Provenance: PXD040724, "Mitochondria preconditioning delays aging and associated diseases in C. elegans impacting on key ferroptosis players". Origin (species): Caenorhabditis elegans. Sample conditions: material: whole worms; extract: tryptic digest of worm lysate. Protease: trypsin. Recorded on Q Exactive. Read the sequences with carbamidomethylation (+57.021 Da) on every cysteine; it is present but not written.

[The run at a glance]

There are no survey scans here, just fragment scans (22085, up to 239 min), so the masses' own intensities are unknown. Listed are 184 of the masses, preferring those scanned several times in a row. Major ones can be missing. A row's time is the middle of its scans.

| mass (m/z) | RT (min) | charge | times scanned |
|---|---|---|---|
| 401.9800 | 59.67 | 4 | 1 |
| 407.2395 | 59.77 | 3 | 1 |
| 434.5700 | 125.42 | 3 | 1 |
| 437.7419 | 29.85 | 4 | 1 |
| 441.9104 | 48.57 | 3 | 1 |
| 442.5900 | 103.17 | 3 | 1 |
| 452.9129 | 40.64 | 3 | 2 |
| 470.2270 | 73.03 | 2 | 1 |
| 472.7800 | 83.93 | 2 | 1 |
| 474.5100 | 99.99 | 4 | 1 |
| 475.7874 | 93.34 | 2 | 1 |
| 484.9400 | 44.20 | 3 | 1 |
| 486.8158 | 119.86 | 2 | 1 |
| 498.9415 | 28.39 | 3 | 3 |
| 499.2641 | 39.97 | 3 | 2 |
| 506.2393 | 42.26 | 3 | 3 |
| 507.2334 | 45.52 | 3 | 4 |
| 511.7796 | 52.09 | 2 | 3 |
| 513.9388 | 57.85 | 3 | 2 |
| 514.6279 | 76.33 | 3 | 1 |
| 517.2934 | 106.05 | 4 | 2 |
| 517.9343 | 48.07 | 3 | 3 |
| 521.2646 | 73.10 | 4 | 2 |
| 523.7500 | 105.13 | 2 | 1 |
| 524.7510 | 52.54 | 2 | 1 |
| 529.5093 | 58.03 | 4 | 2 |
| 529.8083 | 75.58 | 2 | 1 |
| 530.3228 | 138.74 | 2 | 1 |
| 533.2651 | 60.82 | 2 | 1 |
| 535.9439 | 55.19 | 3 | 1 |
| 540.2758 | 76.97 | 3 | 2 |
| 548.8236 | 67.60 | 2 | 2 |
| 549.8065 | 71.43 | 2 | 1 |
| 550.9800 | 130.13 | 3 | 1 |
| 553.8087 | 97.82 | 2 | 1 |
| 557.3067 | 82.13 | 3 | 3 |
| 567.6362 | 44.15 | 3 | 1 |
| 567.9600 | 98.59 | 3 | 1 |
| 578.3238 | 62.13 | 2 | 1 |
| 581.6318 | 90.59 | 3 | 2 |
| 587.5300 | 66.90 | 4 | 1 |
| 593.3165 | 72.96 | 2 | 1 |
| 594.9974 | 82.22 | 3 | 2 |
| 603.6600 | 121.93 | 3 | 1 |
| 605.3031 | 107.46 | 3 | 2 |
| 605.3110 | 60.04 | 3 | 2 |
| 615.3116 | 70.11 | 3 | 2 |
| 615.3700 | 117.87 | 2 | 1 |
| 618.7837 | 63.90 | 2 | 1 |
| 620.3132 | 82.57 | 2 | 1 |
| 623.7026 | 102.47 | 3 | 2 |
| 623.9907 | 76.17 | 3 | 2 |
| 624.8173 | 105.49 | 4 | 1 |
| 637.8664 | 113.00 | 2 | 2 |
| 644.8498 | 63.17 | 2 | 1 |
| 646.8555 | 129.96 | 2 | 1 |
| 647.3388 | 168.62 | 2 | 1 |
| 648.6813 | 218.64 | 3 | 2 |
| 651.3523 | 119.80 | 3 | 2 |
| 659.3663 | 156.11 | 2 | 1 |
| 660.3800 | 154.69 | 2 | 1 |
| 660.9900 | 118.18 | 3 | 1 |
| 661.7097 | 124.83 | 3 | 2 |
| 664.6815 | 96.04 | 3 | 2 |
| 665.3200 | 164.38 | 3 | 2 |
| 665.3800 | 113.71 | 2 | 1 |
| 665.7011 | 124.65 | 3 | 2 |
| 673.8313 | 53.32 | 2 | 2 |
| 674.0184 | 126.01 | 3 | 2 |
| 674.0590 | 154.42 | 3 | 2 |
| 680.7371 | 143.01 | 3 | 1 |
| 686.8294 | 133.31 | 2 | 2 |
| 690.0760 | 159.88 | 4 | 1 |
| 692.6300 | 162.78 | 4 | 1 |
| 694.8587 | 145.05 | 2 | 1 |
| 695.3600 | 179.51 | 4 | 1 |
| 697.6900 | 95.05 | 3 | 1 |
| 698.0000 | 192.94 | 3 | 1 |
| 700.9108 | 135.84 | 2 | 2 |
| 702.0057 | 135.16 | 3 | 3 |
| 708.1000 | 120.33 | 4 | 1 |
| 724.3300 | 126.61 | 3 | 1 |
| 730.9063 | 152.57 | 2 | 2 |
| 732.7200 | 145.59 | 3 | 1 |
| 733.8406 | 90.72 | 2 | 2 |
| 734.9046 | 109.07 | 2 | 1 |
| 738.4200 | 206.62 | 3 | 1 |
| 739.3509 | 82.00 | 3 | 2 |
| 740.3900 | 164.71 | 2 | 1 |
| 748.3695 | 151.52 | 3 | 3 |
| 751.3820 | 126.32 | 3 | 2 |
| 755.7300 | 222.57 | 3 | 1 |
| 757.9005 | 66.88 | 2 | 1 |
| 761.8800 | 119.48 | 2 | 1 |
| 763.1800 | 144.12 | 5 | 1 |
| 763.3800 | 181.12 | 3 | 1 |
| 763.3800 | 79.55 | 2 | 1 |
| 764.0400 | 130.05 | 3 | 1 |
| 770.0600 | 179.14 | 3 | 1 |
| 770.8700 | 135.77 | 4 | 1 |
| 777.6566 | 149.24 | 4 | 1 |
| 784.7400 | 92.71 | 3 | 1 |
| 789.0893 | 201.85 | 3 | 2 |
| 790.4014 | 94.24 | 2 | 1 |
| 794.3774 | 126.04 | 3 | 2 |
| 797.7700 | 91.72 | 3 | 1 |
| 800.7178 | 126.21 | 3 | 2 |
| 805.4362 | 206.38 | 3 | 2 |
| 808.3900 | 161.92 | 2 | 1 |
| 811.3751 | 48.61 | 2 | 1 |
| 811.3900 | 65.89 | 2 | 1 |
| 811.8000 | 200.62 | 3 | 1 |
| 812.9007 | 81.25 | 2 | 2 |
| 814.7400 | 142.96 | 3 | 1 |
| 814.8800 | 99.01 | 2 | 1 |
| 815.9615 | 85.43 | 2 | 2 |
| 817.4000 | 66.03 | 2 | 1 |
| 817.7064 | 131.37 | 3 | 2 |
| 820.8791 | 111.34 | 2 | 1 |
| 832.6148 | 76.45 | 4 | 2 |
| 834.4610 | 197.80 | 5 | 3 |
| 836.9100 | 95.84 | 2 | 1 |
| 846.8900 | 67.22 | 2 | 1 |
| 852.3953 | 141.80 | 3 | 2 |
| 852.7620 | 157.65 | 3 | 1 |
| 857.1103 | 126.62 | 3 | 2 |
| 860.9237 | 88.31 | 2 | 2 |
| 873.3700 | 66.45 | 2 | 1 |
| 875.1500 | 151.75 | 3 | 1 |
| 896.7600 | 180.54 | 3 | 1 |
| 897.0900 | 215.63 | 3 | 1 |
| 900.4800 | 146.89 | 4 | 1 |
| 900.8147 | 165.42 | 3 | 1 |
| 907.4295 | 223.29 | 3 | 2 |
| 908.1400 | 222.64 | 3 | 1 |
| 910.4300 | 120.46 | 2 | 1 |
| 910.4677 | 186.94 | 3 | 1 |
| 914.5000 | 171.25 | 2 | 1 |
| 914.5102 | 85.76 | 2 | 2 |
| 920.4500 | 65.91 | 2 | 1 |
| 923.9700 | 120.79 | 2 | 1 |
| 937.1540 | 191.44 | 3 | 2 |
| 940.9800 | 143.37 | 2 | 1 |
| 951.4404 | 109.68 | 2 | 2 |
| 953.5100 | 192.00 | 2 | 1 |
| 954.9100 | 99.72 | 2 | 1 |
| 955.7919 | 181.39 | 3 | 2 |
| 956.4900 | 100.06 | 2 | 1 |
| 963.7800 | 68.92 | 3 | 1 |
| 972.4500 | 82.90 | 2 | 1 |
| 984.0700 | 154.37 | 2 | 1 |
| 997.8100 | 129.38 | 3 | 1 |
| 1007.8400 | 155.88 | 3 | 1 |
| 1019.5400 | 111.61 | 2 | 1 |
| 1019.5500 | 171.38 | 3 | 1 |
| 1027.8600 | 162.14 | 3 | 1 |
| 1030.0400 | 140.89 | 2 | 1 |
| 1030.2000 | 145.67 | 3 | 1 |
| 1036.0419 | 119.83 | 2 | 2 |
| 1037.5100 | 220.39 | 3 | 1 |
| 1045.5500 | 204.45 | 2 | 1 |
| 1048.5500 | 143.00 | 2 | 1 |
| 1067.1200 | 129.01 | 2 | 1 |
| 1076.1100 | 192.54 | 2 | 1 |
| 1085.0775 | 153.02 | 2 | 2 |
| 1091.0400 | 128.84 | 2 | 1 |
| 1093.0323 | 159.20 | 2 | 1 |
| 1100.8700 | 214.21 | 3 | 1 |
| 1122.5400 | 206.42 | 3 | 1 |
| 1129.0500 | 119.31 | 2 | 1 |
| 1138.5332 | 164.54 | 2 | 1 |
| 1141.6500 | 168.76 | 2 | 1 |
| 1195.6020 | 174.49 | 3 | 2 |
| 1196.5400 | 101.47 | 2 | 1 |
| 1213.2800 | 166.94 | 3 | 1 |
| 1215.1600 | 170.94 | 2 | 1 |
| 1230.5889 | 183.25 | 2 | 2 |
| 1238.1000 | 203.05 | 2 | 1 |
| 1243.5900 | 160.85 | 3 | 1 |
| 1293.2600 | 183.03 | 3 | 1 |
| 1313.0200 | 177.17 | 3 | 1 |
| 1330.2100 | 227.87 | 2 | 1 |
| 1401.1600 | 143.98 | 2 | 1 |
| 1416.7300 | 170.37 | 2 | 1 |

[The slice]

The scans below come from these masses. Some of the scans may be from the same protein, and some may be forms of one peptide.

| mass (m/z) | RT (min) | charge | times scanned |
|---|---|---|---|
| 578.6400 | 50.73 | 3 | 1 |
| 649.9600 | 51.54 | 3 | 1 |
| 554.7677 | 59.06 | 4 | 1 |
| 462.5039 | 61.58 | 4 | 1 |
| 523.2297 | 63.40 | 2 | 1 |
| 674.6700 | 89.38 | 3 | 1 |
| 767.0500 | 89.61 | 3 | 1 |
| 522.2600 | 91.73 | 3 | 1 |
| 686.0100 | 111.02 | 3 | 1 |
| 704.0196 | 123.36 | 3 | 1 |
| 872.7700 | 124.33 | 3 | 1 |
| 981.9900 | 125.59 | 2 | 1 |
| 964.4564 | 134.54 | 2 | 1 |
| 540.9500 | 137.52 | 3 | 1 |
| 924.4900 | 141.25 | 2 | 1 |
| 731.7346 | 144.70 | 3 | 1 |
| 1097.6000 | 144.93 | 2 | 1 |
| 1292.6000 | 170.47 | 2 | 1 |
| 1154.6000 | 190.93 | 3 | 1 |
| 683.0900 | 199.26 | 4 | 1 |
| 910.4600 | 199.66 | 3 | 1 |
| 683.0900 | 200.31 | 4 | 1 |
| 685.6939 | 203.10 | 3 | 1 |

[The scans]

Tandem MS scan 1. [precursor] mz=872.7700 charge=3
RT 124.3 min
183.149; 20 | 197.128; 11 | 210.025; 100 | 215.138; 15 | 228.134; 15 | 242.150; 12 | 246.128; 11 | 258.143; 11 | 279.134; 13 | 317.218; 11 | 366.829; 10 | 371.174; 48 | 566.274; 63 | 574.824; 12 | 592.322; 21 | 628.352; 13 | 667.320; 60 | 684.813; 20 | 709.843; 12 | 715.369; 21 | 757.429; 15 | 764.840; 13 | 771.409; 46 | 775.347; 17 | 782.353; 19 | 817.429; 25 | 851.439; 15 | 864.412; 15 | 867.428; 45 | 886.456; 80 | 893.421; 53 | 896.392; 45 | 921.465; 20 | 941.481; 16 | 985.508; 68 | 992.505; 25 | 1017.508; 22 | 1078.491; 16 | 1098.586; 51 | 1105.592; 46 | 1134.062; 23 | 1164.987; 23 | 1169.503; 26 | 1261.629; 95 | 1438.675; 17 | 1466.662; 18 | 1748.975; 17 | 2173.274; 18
Suggested sequence: AVASNEVHIAILTQCLNDTPMYR (fairly confident)
Protein: Nuclear Pore complex Protein (npp-3, Q21436)
Identified fragments: b(3) at 242.150, internal VAS at 258.143, y(4) at 566.274, y(5) at 667.320, y(6) at 782.353, y(7) at 896.392, b(9) at 921.465, b(10) at 992.505, b(19)-17(2+) at 1017.508, b(11) at 1105.592, y(9) at 1169.503

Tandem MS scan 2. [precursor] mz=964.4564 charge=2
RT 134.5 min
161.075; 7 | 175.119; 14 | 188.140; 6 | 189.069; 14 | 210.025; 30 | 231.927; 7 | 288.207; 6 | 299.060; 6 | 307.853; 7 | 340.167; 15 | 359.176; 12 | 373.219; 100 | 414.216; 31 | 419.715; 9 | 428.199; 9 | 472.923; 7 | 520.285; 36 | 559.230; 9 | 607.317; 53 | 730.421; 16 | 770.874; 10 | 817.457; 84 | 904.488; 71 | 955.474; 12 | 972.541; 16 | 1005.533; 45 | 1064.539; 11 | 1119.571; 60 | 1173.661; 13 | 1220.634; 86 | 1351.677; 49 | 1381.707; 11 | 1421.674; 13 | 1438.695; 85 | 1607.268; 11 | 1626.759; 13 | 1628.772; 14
Suggested sequence: GMLGMSMTNTSPISFPTR (confident)
Protein: Malate dehydrogenase (CELE_VF13D12L.3, G5EDW8)
Identified fragments: a(2) at 161.075, y(1) at 175.119, b(2) at 189.069, b(4) at 359.176, y(3) at 373.219, y(4) at 520.285, b(6)-18 at 559.230, y(5) at 607.317, y(7) at 817.457, y(8) at 904.488, y(9) at 1005.533, y(10) at 1119.571, y(11) at 1220.634, y(12) at 1351.677, y(13)-17 at 1421.674, y(13) at 1438.695, y(15) at 1626.759

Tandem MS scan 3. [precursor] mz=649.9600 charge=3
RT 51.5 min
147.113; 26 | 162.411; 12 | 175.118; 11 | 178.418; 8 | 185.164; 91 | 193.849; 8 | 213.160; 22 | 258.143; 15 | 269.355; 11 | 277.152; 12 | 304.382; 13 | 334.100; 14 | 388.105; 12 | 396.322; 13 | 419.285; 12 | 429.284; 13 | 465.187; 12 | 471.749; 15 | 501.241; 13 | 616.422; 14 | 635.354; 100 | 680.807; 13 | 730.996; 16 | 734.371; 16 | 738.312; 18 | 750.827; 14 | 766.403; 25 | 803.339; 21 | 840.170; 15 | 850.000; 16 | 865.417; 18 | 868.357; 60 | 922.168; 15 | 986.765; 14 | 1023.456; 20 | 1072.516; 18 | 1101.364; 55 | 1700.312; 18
Suggested sequence: VIMEDCQAHNDPYVTR (fairly confident)
Protein: Nuclear Pore complex Protein (npp-3, Q21436)
Identified fragments: y(1) at 175.118, a(2) at 185.164, b(2) at 213.160, y(8)(2+) at 501.241, y(5) at 635.354, y(11)(2+) at 680.807, y(12)(2+) at 738.312, y(14)(2+) at 868.357, y(9) at 1072.516

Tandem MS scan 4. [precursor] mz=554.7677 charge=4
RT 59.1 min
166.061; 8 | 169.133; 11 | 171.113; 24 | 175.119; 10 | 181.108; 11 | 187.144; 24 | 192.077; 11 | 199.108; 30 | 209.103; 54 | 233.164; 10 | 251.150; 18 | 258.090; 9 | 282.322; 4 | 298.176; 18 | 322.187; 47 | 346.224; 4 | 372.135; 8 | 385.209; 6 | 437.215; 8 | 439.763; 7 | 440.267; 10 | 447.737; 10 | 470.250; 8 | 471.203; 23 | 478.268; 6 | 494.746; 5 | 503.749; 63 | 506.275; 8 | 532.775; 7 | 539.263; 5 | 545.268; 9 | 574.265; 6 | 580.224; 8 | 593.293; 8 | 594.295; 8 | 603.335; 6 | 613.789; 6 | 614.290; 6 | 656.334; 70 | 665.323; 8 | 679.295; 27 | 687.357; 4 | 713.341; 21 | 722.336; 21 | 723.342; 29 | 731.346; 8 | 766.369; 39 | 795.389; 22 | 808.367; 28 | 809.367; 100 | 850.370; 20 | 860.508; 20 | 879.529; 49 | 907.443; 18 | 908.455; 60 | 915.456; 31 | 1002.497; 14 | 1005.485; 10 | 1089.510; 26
Suggested sequence: AHPCNVIPTHSSPMLHDFR (confident)
Protein: Microtubule-associated protein futsch (maph-1.2, A9UJN7)
Identified fragments: y(1) at 175.119, a(2) at 181.108, b(2) at 209.103, y(2) at 322.187, internal PCN at 372.135, y(3) at 437.215, internal PCNV at 471.203, y(9)(2+) at 545.268, y(4) at 574.265, b(5) at 580.224, y(10)(2+) at 613.789, y(10)(2+) 13C at 614.290, b(6) at 679.295, y(5) at 687.357, y(7) at 915.456, y(8) at 1002.497, y(9) at 1089.510

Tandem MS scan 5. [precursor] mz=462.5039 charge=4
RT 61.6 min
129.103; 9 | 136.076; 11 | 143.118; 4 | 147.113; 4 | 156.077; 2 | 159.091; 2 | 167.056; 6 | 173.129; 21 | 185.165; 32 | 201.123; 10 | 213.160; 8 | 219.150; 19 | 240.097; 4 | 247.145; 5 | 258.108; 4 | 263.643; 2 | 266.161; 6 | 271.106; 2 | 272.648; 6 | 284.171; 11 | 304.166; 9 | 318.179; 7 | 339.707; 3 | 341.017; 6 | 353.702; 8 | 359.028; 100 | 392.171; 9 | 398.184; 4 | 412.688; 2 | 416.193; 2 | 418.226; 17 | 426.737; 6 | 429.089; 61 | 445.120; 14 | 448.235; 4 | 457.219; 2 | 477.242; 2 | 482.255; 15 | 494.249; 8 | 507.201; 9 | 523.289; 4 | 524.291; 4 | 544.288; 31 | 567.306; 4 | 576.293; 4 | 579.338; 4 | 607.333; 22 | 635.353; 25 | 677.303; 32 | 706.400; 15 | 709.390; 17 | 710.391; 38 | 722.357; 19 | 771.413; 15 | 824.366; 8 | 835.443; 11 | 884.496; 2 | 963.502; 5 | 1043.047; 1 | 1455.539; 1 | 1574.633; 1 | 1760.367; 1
Suggested sequence: RHEALVEQLGGIPYHK (confident)
Protein: Malate dehydrogenase (CELE_VF13D12L.3, G5EDW8)
Identified fragments: y(1)-18 at 129.103, imm. Y at 136.076, y(1) at 147.113, y(2)-18 at 266.161, y(4)(2+) at 272.648, y(2) at 284.171, b(5)(2+) at 304.166, b(6)(2+) at 353.702, internal PYH at 398.184, b(7)(2+) at 418.226, b(8)(2+) at 482.255, b(4) at 494.249, y(4) at 544.288, b(10)(2+) at 567.306, a(5) at 579.338, b(5) at 607.333, b(6) at 706.400, y(7) at 771.413, b(7) at 835.443, y(8) at 884.496, b(8) at 963.502

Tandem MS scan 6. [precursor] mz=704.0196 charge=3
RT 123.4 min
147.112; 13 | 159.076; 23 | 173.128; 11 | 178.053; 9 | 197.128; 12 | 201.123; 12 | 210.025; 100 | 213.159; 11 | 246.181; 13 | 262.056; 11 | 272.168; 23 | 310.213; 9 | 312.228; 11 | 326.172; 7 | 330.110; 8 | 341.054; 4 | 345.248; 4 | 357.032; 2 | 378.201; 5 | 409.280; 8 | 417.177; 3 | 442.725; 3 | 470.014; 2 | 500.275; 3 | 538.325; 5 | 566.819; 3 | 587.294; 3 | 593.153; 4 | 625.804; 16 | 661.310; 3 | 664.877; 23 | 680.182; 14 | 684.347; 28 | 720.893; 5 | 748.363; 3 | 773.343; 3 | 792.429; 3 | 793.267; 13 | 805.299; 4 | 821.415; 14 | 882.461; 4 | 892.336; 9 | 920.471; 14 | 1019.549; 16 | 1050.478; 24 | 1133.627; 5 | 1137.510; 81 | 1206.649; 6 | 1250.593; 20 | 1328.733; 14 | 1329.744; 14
Suggested sequence: MSETGFEPVIVVHPWEPR (fairly confident)
Protein: TFG domain-containing protein (B0205.8, O61743)
Identified fragments: y(2) at 272.168, internal PVI at 310.213, internal VIV at 312.228, internal EPV at 326.172, b(3)-18 at 330.110, internal PVIV at 409.280, y(9)(2+) at 566.819, y(4) at 587.294, y(11)(2+) at 664.877, y(5) at 684.347, y(12)-17(2+) at 720.893, y(6) at 821.415, y(7) at 920.471, y(8) at 1019.549, y(11) at 1328.733, y(11) 13C at 1329.744

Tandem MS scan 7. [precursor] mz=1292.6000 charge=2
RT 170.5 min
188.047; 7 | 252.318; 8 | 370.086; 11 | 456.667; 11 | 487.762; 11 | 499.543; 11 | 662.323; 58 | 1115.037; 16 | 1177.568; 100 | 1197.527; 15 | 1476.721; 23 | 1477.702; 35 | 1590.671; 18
Suggested sequence: SEADLGQCFVAIDPEAFAPGFADR selected as M+1 (tentative)
Protein: Malate dehydrogenase (CELE_VF13D12L.3, G5EDW8), if the peptide is right
Identified fragments: y(6) at 662.323, y(11) at 1177.568, y(14) at 1476.721

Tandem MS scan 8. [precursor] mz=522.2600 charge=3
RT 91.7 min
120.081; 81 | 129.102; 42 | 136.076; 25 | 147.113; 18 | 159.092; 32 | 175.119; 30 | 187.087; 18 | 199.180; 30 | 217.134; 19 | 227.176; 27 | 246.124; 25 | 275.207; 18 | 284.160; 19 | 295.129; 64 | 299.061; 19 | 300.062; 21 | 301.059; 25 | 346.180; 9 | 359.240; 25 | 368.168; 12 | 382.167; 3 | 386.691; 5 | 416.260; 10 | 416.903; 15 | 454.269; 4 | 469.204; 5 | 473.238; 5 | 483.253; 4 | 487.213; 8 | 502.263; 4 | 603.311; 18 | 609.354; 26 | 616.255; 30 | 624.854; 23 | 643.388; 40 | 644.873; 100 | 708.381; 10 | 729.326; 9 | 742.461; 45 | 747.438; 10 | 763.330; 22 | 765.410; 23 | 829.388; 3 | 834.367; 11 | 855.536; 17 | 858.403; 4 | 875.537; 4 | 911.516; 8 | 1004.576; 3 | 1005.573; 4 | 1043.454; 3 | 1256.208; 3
Suggested sequence: GSNHYGIAGWYALR (confident)
Protein: Malate dehydrogenase (CELE_VF13D12L.3, G5EDW8)
Identified fragments: imm. Y at 136.076, imm. W at 159.092, y(1) at 175.119, y(5)-17(2+) at 346.180, y(3) at 359.240, b(6) at 616.255, y(5) at 708.381, b(7) at 729.326, y(6) at 765.410, b(10) at 1043.454

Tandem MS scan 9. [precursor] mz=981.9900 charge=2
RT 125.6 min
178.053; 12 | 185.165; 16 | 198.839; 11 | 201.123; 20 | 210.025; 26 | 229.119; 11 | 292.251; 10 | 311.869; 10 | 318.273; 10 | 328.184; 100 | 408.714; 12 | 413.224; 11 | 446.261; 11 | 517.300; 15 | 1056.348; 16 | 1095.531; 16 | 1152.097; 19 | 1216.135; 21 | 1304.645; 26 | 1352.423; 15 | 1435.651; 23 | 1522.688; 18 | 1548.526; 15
Suggested sequence: LVDISMDTNSAEVAADLAK (fairly confident)
Protein: Microtubule-associated protein futsch (maph-1.2, A9UJN7)
Identified fragments: a(2) at 185.165, y(2)-17 at 201.123, internal DI at 229.119, b(3) at 328.184, y(4) at 446.261, y(5) at 517.300, y(13) at 1304.645, y(14) at 1435.651, y(15) at 1522.688

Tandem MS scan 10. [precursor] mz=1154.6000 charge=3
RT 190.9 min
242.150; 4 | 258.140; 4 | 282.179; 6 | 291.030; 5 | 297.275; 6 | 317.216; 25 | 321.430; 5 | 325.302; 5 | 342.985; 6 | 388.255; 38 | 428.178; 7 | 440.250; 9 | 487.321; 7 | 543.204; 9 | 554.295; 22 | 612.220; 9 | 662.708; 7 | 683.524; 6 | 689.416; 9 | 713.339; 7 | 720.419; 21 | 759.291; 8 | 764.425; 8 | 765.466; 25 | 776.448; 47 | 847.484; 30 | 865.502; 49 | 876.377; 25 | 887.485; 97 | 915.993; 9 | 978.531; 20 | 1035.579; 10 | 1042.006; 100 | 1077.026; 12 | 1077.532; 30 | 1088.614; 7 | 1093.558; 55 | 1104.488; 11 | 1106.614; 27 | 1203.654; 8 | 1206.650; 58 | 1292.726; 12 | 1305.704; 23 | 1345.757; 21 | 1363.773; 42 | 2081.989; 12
Suggested sequence: SAVPALGTNPISLAAP(+15.99)GTGDDSFVLDMASTTVAIGK selected as M+1 (fairly confident)
Protein: Malate dehydrogenase (CELE_VF13D12L.3, G5EDW8)
Identified fragments: internal ALG at 242.150, internal PAL at 282.179, y(3) at 317.216, y(4) at 388.255, internal PALGT at 440.250, y(5) at 487.321, internal PALGTN at 554.295, y(7) at 689.416, y(8) at 776.448, y(9) at 847.484, y(10) at 978.531, y(11) at 1093.558, b(13)-18 at 1203.654, y(12) at 1206.650, b(14) at 1292.726, y(13) at 1305.704, b(15)-18 at 1345.757, b(15) at 1363.773

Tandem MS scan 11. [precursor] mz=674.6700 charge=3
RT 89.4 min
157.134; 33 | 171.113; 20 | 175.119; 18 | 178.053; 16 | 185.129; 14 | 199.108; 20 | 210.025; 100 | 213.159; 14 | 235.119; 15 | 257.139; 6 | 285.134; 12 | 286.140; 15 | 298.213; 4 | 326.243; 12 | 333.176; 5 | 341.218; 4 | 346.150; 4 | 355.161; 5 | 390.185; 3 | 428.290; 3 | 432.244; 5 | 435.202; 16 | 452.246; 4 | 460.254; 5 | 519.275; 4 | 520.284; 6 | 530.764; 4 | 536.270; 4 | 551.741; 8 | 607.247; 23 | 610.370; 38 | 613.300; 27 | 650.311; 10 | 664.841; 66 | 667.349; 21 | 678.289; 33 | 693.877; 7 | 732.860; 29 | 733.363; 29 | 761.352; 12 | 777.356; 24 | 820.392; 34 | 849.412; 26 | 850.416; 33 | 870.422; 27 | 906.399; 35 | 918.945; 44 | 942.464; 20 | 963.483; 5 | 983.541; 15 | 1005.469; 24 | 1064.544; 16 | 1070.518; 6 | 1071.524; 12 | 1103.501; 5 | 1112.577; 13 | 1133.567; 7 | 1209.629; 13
Suggested sequence: ALPTSSPSFKVEVAGDMER selected as M+1 (confident)
Protein: Malate dehydrogenase (CELE_VF13D12L.3, G5EDW8)
Identified fragments: a(2) at 157.134, y(1) at 175.119, b(2) at 185.129, internal PTS at 286.140, y(3) at 435.202, b(5)-18 at 452.246, internal PSFK at 460.254, y(5) at 607.247, y(6) at 678.289, y(13)(2+) at 732.860, y(13)(2+) 13C at 733.363, y(7) at 777.356, b(17)-18(2+) at 850.416, y(16)(2+) at 870.422, y(8) at 906.399, y(17)(2+) at 918.945, y(9) at 1005.469, y(10) at 1133.567

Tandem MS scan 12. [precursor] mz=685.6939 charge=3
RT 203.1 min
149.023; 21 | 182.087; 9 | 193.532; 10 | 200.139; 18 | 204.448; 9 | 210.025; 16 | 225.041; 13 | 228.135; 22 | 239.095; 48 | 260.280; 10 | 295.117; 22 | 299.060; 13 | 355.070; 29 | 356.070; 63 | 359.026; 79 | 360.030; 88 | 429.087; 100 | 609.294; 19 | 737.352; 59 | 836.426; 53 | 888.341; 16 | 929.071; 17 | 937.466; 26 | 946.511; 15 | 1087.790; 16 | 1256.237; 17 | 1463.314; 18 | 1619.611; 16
Suggested sequence: NLFQQLINFTVQSEFAR (fairly confident)
Protein: Nuclear Pore complex Protein (npp-3, Q21436)
Identified fragments: a(2) at 200.139, b(2) at 228.135, y(5) at 609.294, y(6) at 737.352, y(7) at 836.426, y(8) at 937.466

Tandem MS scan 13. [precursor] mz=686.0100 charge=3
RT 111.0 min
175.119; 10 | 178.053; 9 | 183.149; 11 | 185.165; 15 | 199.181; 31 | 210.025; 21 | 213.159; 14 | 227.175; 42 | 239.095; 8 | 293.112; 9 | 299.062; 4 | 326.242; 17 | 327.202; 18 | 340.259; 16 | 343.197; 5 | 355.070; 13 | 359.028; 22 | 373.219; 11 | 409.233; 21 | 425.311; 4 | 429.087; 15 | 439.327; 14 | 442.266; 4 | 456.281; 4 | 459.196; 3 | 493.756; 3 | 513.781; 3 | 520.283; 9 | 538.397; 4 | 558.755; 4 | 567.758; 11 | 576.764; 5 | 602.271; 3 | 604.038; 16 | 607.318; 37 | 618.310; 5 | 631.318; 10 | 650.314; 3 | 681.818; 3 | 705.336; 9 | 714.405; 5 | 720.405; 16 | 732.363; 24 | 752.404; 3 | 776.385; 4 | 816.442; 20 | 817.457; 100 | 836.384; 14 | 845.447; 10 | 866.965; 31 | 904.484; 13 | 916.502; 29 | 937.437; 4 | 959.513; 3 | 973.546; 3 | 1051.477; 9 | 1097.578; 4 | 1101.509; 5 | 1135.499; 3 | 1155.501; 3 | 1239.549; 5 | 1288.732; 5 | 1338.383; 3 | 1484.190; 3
Compared with scan 2, the neutral mass is about 128.11 Da heavier. The peaks in common include scan 2's y(1), y(3), y(4), y(5), y(7) and y(8).
Suggested sequence: KGMLGMSMTNTSPISFPTR (confident)
Protein: Malate dehydrogenase (CELE_VF13D12L.3, G5EDW8)
Identified fragments: y(1) at 175.119, y(3) at 373.219, y(7)(2+) at 409.233, y(4) at 520.283, b(11)-18(2+) at 567.758, b(11)(2+) at 576.764, y(5) at 607.318, b(6) at 618.310, b(7) at 705.336, y(6) at 720.405, y(7) at 817.457, b(8) at 836.384, y(8) at 904.484, b(9) at 937.437, b(10) at 1051.477, b(11)-17 at 1135.499, b(12) at 1239.549

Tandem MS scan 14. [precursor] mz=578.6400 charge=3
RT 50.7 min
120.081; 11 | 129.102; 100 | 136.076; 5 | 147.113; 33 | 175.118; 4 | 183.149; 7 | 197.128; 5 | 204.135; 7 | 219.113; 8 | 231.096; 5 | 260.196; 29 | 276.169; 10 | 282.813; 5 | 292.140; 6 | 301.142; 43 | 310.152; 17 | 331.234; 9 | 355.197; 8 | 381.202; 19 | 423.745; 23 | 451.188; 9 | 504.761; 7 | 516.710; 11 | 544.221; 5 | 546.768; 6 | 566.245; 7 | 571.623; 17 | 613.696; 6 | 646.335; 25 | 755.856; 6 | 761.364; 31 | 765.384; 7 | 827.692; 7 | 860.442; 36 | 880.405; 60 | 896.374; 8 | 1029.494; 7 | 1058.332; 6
Suggested sequence: ATHPKEPIVDAEDLAK (fairly confident)
Protein: Microtubule-associated protein futsch (maph-1.2, A9UJN7)
Identified fragments: y(1)-18 at 129.102, y(1) at 147.113, b(3)-18 at 292.140, b(3) at 310.152, y(3) at 331.234, internal PKE at 355.197, b(7)(2+) at 381.202, y(6) at 646.335, y(7) at 761.364, y(8) at 860.442

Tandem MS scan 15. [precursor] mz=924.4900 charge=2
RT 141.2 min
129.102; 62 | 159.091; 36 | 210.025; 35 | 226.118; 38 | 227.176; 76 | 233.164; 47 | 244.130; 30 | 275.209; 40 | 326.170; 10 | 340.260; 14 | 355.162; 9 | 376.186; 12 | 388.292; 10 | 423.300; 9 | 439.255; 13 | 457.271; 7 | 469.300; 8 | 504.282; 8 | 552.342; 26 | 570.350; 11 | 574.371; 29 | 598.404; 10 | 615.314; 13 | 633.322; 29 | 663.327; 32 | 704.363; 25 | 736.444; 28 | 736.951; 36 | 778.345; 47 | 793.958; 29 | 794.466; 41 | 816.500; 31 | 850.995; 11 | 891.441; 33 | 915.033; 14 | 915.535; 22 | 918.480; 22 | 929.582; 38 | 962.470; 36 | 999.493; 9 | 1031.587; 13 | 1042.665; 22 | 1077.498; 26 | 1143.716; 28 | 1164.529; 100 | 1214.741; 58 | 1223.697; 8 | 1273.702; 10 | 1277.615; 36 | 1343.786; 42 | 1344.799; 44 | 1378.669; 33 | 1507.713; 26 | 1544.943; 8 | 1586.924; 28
Suggested sequence: ILIETLSDAIDCQVTR selected as M+1 (confident)
Protein: Nuclear Pore complex Protein (npp-3, Q21436)
Identified fragments: b(2) at 227.176, b(3) at 340.260, b(4) at 469.300, b(5)-18 at 552.342, b(5) at 570.350, y(5) at 663.327, y(6) at 778.345, y(7) at 891.441, y(8) at 962.470, y(9) at 1077.498, y(10) at 1164.529, y(11) at 1277.615, y(12) at 1378.669, y(13) at 1507.713

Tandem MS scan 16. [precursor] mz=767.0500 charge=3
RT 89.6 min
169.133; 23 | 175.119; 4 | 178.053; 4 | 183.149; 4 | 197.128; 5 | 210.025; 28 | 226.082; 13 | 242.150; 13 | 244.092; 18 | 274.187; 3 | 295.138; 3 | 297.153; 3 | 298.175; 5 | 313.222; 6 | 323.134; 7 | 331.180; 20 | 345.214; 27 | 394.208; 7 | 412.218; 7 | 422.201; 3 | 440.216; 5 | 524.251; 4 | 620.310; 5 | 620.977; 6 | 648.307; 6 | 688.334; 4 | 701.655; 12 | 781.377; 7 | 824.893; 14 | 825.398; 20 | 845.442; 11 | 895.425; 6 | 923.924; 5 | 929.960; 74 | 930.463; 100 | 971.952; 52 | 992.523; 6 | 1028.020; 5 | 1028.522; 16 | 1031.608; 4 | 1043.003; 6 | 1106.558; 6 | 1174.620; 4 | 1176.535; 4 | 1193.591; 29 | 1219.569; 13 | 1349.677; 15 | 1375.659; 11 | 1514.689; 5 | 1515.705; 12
Suggested sequence: ENPVPLSWGVGEGGKETTDPTK selected as M+1 (fairly confident)
Protein: Malate dehydrogenase (CELE_VF13D12L.3, G5EDW8)
Identified fragments: b(2)-18 at 226.082, b(2) at 244.092, internal PLS at 298.175, b(3)-18 at 323.134, y(3) at 345.214, a(4) at 412.218, b(4)-18 at 422.201, b(4) at 440.216, y(14)(2+) at 688.334, y(15)(2+) at 781.377, y(16)(2+) at 824.893, y(16)(2+) 13C at 825.398, y(18)(2+) at 929.960, y(18)(2+) 13C at 930.463, y(20)(2+) at 1028.020, y(20)(2+) 13C at 1028.522, y(12) at 1219.569, y(14) at 1375.659

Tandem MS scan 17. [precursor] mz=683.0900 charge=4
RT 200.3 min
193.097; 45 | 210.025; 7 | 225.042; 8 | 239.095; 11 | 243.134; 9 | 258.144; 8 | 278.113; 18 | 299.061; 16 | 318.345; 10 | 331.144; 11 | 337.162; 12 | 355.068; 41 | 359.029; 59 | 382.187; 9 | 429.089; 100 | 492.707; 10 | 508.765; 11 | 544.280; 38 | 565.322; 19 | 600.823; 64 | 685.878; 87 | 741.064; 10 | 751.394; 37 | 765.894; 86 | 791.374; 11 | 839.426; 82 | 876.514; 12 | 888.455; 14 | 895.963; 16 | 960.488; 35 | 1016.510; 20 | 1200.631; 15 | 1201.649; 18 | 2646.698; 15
Suggested sequence: GYGLSSMIEIFCGILAGAHWGPHVR selected as M+1 (confident)
Protein: Malate dehydrogenase (CELE_VF13D12L.3, G5EDW8)
Identified fragments: a(2) at 193.097, internal IE at 243.134, internal GLS at 258.144, b(3) at 278.113, internal CGI at 331.144, internal AGAH at 337.162, y(9)(2+) at 508.765, y(10)(2+) at 544.280, y(5) at 565.322, y(11)(2+) at 600.823, y(13)(2+) at 685.878, y(6) at 751.394, y(14)(2+) at 765.894, b(8)-18 at 791.374, y(15)(2+) at 839.426, y(7) at 888.455, y(16)(2+) at 895.963, y(17)(2+) at 960.488, y(9) at 1016.510, y(11) at 1200.631

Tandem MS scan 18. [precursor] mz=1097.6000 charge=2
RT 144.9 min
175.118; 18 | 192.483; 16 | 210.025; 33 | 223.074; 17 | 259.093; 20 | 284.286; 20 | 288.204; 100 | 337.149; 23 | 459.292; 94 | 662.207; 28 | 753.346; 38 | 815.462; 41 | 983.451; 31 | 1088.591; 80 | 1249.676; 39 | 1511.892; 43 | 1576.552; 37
Suggested sequence: VGATESHATQLALVLLEGDIR selected as M+1 (fairly confident)
Protein: Malate dehydrogenase (CELE_VF13D12L.3, G5EDW8)
Identified fragments: y(1) at 175.118, y(2) at 288.204, b(8) at 753.346, y(7) at 815.462, precursor-17(2+) at 1088.591, y(14) at 1511.892

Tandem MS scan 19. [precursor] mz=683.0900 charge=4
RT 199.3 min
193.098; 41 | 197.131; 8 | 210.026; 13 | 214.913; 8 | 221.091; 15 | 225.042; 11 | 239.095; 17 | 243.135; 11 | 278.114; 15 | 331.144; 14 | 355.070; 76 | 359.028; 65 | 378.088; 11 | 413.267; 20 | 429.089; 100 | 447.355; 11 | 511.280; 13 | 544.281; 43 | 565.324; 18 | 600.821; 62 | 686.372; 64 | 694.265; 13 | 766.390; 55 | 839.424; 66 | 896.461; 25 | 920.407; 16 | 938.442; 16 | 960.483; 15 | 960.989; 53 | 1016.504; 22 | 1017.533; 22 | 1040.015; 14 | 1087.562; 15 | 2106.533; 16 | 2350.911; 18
Suggested sequence: no confident match

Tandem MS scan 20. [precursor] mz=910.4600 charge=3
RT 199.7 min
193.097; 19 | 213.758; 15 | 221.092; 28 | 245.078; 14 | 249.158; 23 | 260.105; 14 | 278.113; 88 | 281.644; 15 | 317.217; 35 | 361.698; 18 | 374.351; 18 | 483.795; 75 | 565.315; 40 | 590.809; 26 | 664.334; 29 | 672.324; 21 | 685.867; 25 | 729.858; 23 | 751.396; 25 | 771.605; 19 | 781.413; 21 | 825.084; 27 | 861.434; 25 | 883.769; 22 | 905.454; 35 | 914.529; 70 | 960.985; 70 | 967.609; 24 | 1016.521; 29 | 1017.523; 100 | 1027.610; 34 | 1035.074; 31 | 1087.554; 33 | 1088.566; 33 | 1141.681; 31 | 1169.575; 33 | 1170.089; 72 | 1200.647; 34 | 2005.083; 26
Suggested sequence: GYGLSSMIEIFCGILAGAHWGPHVR selected as M+1 (fairly confident)
Protein: Malate dehydrogenase (CELE_VF13D12L.3, G5EDW8)
Identified fragments: a(2) at 193.097, b(2) at 221.092, b(3)-18 at 260.105, b(3) at 278.113, y(5) at 565.315, y(13)(2+) at 685.867, y(6) at 751.396, y(9) at 1016.521, y(9) 13C at 1017.523, y(10) at 1087.554, y(10) 13C at 1088.566, y(21)(2+) at 1169.575, y(11) at 1200.647

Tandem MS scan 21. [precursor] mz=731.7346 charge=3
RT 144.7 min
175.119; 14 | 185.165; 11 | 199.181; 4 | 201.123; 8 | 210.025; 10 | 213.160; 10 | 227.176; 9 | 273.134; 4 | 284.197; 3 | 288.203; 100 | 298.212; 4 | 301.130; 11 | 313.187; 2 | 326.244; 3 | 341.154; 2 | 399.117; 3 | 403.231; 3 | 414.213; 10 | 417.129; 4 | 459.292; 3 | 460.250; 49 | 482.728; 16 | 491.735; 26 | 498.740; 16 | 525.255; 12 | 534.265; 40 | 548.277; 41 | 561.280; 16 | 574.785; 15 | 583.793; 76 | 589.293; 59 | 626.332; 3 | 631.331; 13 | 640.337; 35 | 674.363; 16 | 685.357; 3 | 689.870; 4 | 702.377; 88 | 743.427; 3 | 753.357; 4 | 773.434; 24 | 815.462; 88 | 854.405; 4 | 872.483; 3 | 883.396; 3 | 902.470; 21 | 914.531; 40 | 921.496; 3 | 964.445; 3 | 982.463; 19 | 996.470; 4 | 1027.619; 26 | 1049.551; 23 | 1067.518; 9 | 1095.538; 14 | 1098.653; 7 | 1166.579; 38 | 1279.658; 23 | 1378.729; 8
Suggested sequence: VGATESHATQLALVLLEGDIR (confident)
Protein: Malate dehydrogenase (CELE_VF13D12L.3, G5EDW8)
Identified fragments: y(1) at 175.119, internal LV-28 at 185.165, internal LL-28 at 199.181, internal LV at 213.160, internal LL at 227.176, internal ALV at 284.197, y(2) at 288.203, internal LAL at 298.212, internal QLA at 313.187, internal LVL at 326.244, y(3) at 403.231, y(4) at 460.250, b(10)-18(2+) at 482.728, b(10)(2+) at 491.735, b(11)(2+) at 548.277, b(12)-18(2+) at 574.785, b(12)(2+) at 583.793, y(5) at 589.293, b(13)-18(2+) at 631.331, b(13)(2+) at 640.337, y(6)-17 at 685.357, b(14)(2+) at 689.870, y(6) at 702.377, b(8) at 753.357, y(7) at 815.462, b(9) at 854.405, y(8) at 914.531, b(10)-18 at 964.445, b(10) at 982.463, y(9) at 1027.619, b(11) at 1095.538, y(10) at 1098.653, b(12) at 1166.579, b(13) at 1279.658, b(14) at 1378.729

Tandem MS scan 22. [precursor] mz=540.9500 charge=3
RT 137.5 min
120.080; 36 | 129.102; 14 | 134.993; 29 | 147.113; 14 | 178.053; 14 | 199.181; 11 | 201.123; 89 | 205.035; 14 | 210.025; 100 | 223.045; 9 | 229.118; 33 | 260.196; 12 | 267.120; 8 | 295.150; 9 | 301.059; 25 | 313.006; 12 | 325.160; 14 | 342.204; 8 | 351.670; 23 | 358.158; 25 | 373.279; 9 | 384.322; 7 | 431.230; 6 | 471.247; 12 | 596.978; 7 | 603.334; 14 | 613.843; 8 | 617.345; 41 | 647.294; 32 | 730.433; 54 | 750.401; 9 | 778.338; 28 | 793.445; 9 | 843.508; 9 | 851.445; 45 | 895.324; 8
Suggested sequence: YAHQFMIIDELLK (fairly confident)
Protein: Nuclear Pore complex Protein (npp-3, Q21436)
Identified fragments: imm. F at 120.080, y(1)-18 at 129.102, y(1) at 147.113, y(2) at 260.196, internal IID at 342.204, internal IDE at 358.158, y(3) at 373.279, internal IIDE at 471.247, y(5) at 617.345, b(5) at 647.294, y(6) at 730.433, b(6) at 778.338, y(7) at 843.508

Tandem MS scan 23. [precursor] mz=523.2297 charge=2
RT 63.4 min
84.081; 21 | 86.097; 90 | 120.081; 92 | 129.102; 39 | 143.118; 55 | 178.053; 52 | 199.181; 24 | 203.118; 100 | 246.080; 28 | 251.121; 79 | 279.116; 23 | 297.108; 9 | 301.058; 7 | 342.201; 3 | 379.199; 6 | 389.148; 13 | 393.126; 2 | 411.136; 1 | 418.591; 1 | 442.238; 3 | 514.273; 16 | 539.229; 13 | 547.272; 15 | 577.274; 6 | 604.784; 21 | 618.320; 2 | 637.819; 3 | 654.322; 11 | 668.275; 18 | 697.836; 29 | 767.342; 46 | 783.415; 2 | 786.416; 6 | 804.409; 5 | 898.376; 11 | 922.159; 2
Suggested sequence: FMVECMTK (confident)
Protein: Malate dehydrogenase (CELE_VF13D12L.3, G5EDW8)
Identified fragments: imm. K-17 at 84.081, imm. F at 120.081, y(1)-18 at 129.102, a(2) at 251.121, b(2) at 279.116, y(3) at 379.199, internal VEC at 389.148, internal CMT at 393.126, y(4) at 539.229, y(5) at 668.275, y(6) at 767.342, y(7) at 898.376

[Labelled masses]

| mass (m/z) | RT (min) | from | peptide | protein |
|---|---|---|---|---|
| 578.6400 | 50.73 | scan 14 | ATHPKEPIVDAEDLAK | maph-1.2 |
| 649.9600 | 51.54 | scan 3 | VIMEDCQAHNDPYVTR | npp-3 |
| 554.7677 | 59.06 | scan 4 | AHPCNVIPTHSSPMLHDFR | maph-1.2 |
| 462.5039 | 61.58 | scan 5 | RHEALVEQLGGIPYHK | Malate dehydrogenase (G5EDW8) |
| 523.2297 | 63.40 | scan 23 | FMVECMTK | Malate dehydrogenase (G5EDW8) |
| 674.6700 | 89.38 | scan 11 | ALPTSSPSFKVEVAGDMER selected as M+1 | Malate dehydrogenase (G5EDW8) |
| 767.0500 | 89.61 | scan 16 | ENPVPLSWGVGEGGKETTDPTK selected as M+1 | Malate dehydrogenase (G5EDW8) |
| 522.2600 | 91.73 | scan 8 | GSNHYGIAGWYALR | Malate dehydrogenase (G5EDW8) |
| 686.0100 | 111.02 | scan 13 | KGMLGMSMTNTSPISFPTR | Malate dehydrogenase (G5EDW8) |
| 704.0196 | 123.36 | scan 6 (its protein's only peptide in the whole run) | MSETGFEPVIVVHPWEPR | TFG domain-containing protein (O61743) (rests on one peptide) |
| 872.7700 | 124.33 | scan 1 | AVASNEVHIAILTQCLNDTPMYR | npp-3 |
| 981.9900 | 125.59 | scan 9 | LVDISMDTNSAEVAADLAK | maph-1.2 |
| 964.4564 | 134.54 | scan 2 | GMLGMSMTNTSPISFPTR | Malate dehydrogenase (G5EDW8) |
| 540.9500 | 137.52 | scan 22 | YAHQFMIIDELLK | npp-3 |
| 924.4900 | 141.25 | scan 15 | ILIETLSDAIDCQVTR selected as M+1 | npp-3 |
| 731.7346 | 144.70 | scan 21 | VGATESHATQLALVLLEGDIR | Malate dehydrogenase (G5EDW8) |
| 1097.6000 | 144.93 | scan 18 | VGATESHATQLALVLLEGDIR selected as M+1 | Malate dehydrogenase (G5EDW8) |
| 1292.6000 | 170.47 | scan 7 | SEADLGQCFVAIDPEAFAPGFADR selected as M+1 (uncertain) | Malate dehydrogenase (G5EDW8), if the peptide is right |
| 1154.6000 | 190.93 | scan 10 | SAVPALGTNPISLAAP(+15.99)GTGDDSFVLDMASTTVAIGK selected as M+1 | Malate dehydrogenase (G5EDW8) |
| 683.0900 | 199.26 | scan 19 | unknown | - |
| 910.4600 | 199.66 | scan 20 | GYGLSSMIEIFCGILAGAHWGPHVR selected as M+1 | Malate dehydrogenase (G5EDW8) |
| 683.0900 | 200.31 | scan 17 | GYGLSSMIEIFCGILAGAHWGPHVR selected as M+1 | Malate dehydrogenase (G5EDW8) |
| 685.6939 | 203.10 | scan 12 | NLFQQLINFTVQSEFAR | npp-3 |

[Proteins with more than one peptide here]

- Scans 1, 3, 12, 15 and 22: 5 peptides of Nuclear Pore complex Protein (npp-3, Q21436). These scans cover residues 160-176, 347-359, 770-792, 797-812 and 961-976 of its 1696 residues.
- Scans 2, 5, 8, 10, 11, 13, 16, 17, 18, 20, 21 and 23: 10 peptides of Malate dehydrogenase (CELE_VF13D12L.3, G5EDW8). These scans cover residues 57-85, 159-172, 176-230, 238-259, 280-304 and 344-378 of its 400 residues. Scan 7 may belong here too.
- Scans 4, 9 and 14: 3 peptides of Microtubule-associated protein futsch (maph-1.2, A9UJN7). These scans cover residues 425-440, 592-610 and 814-832 of its 874 residues.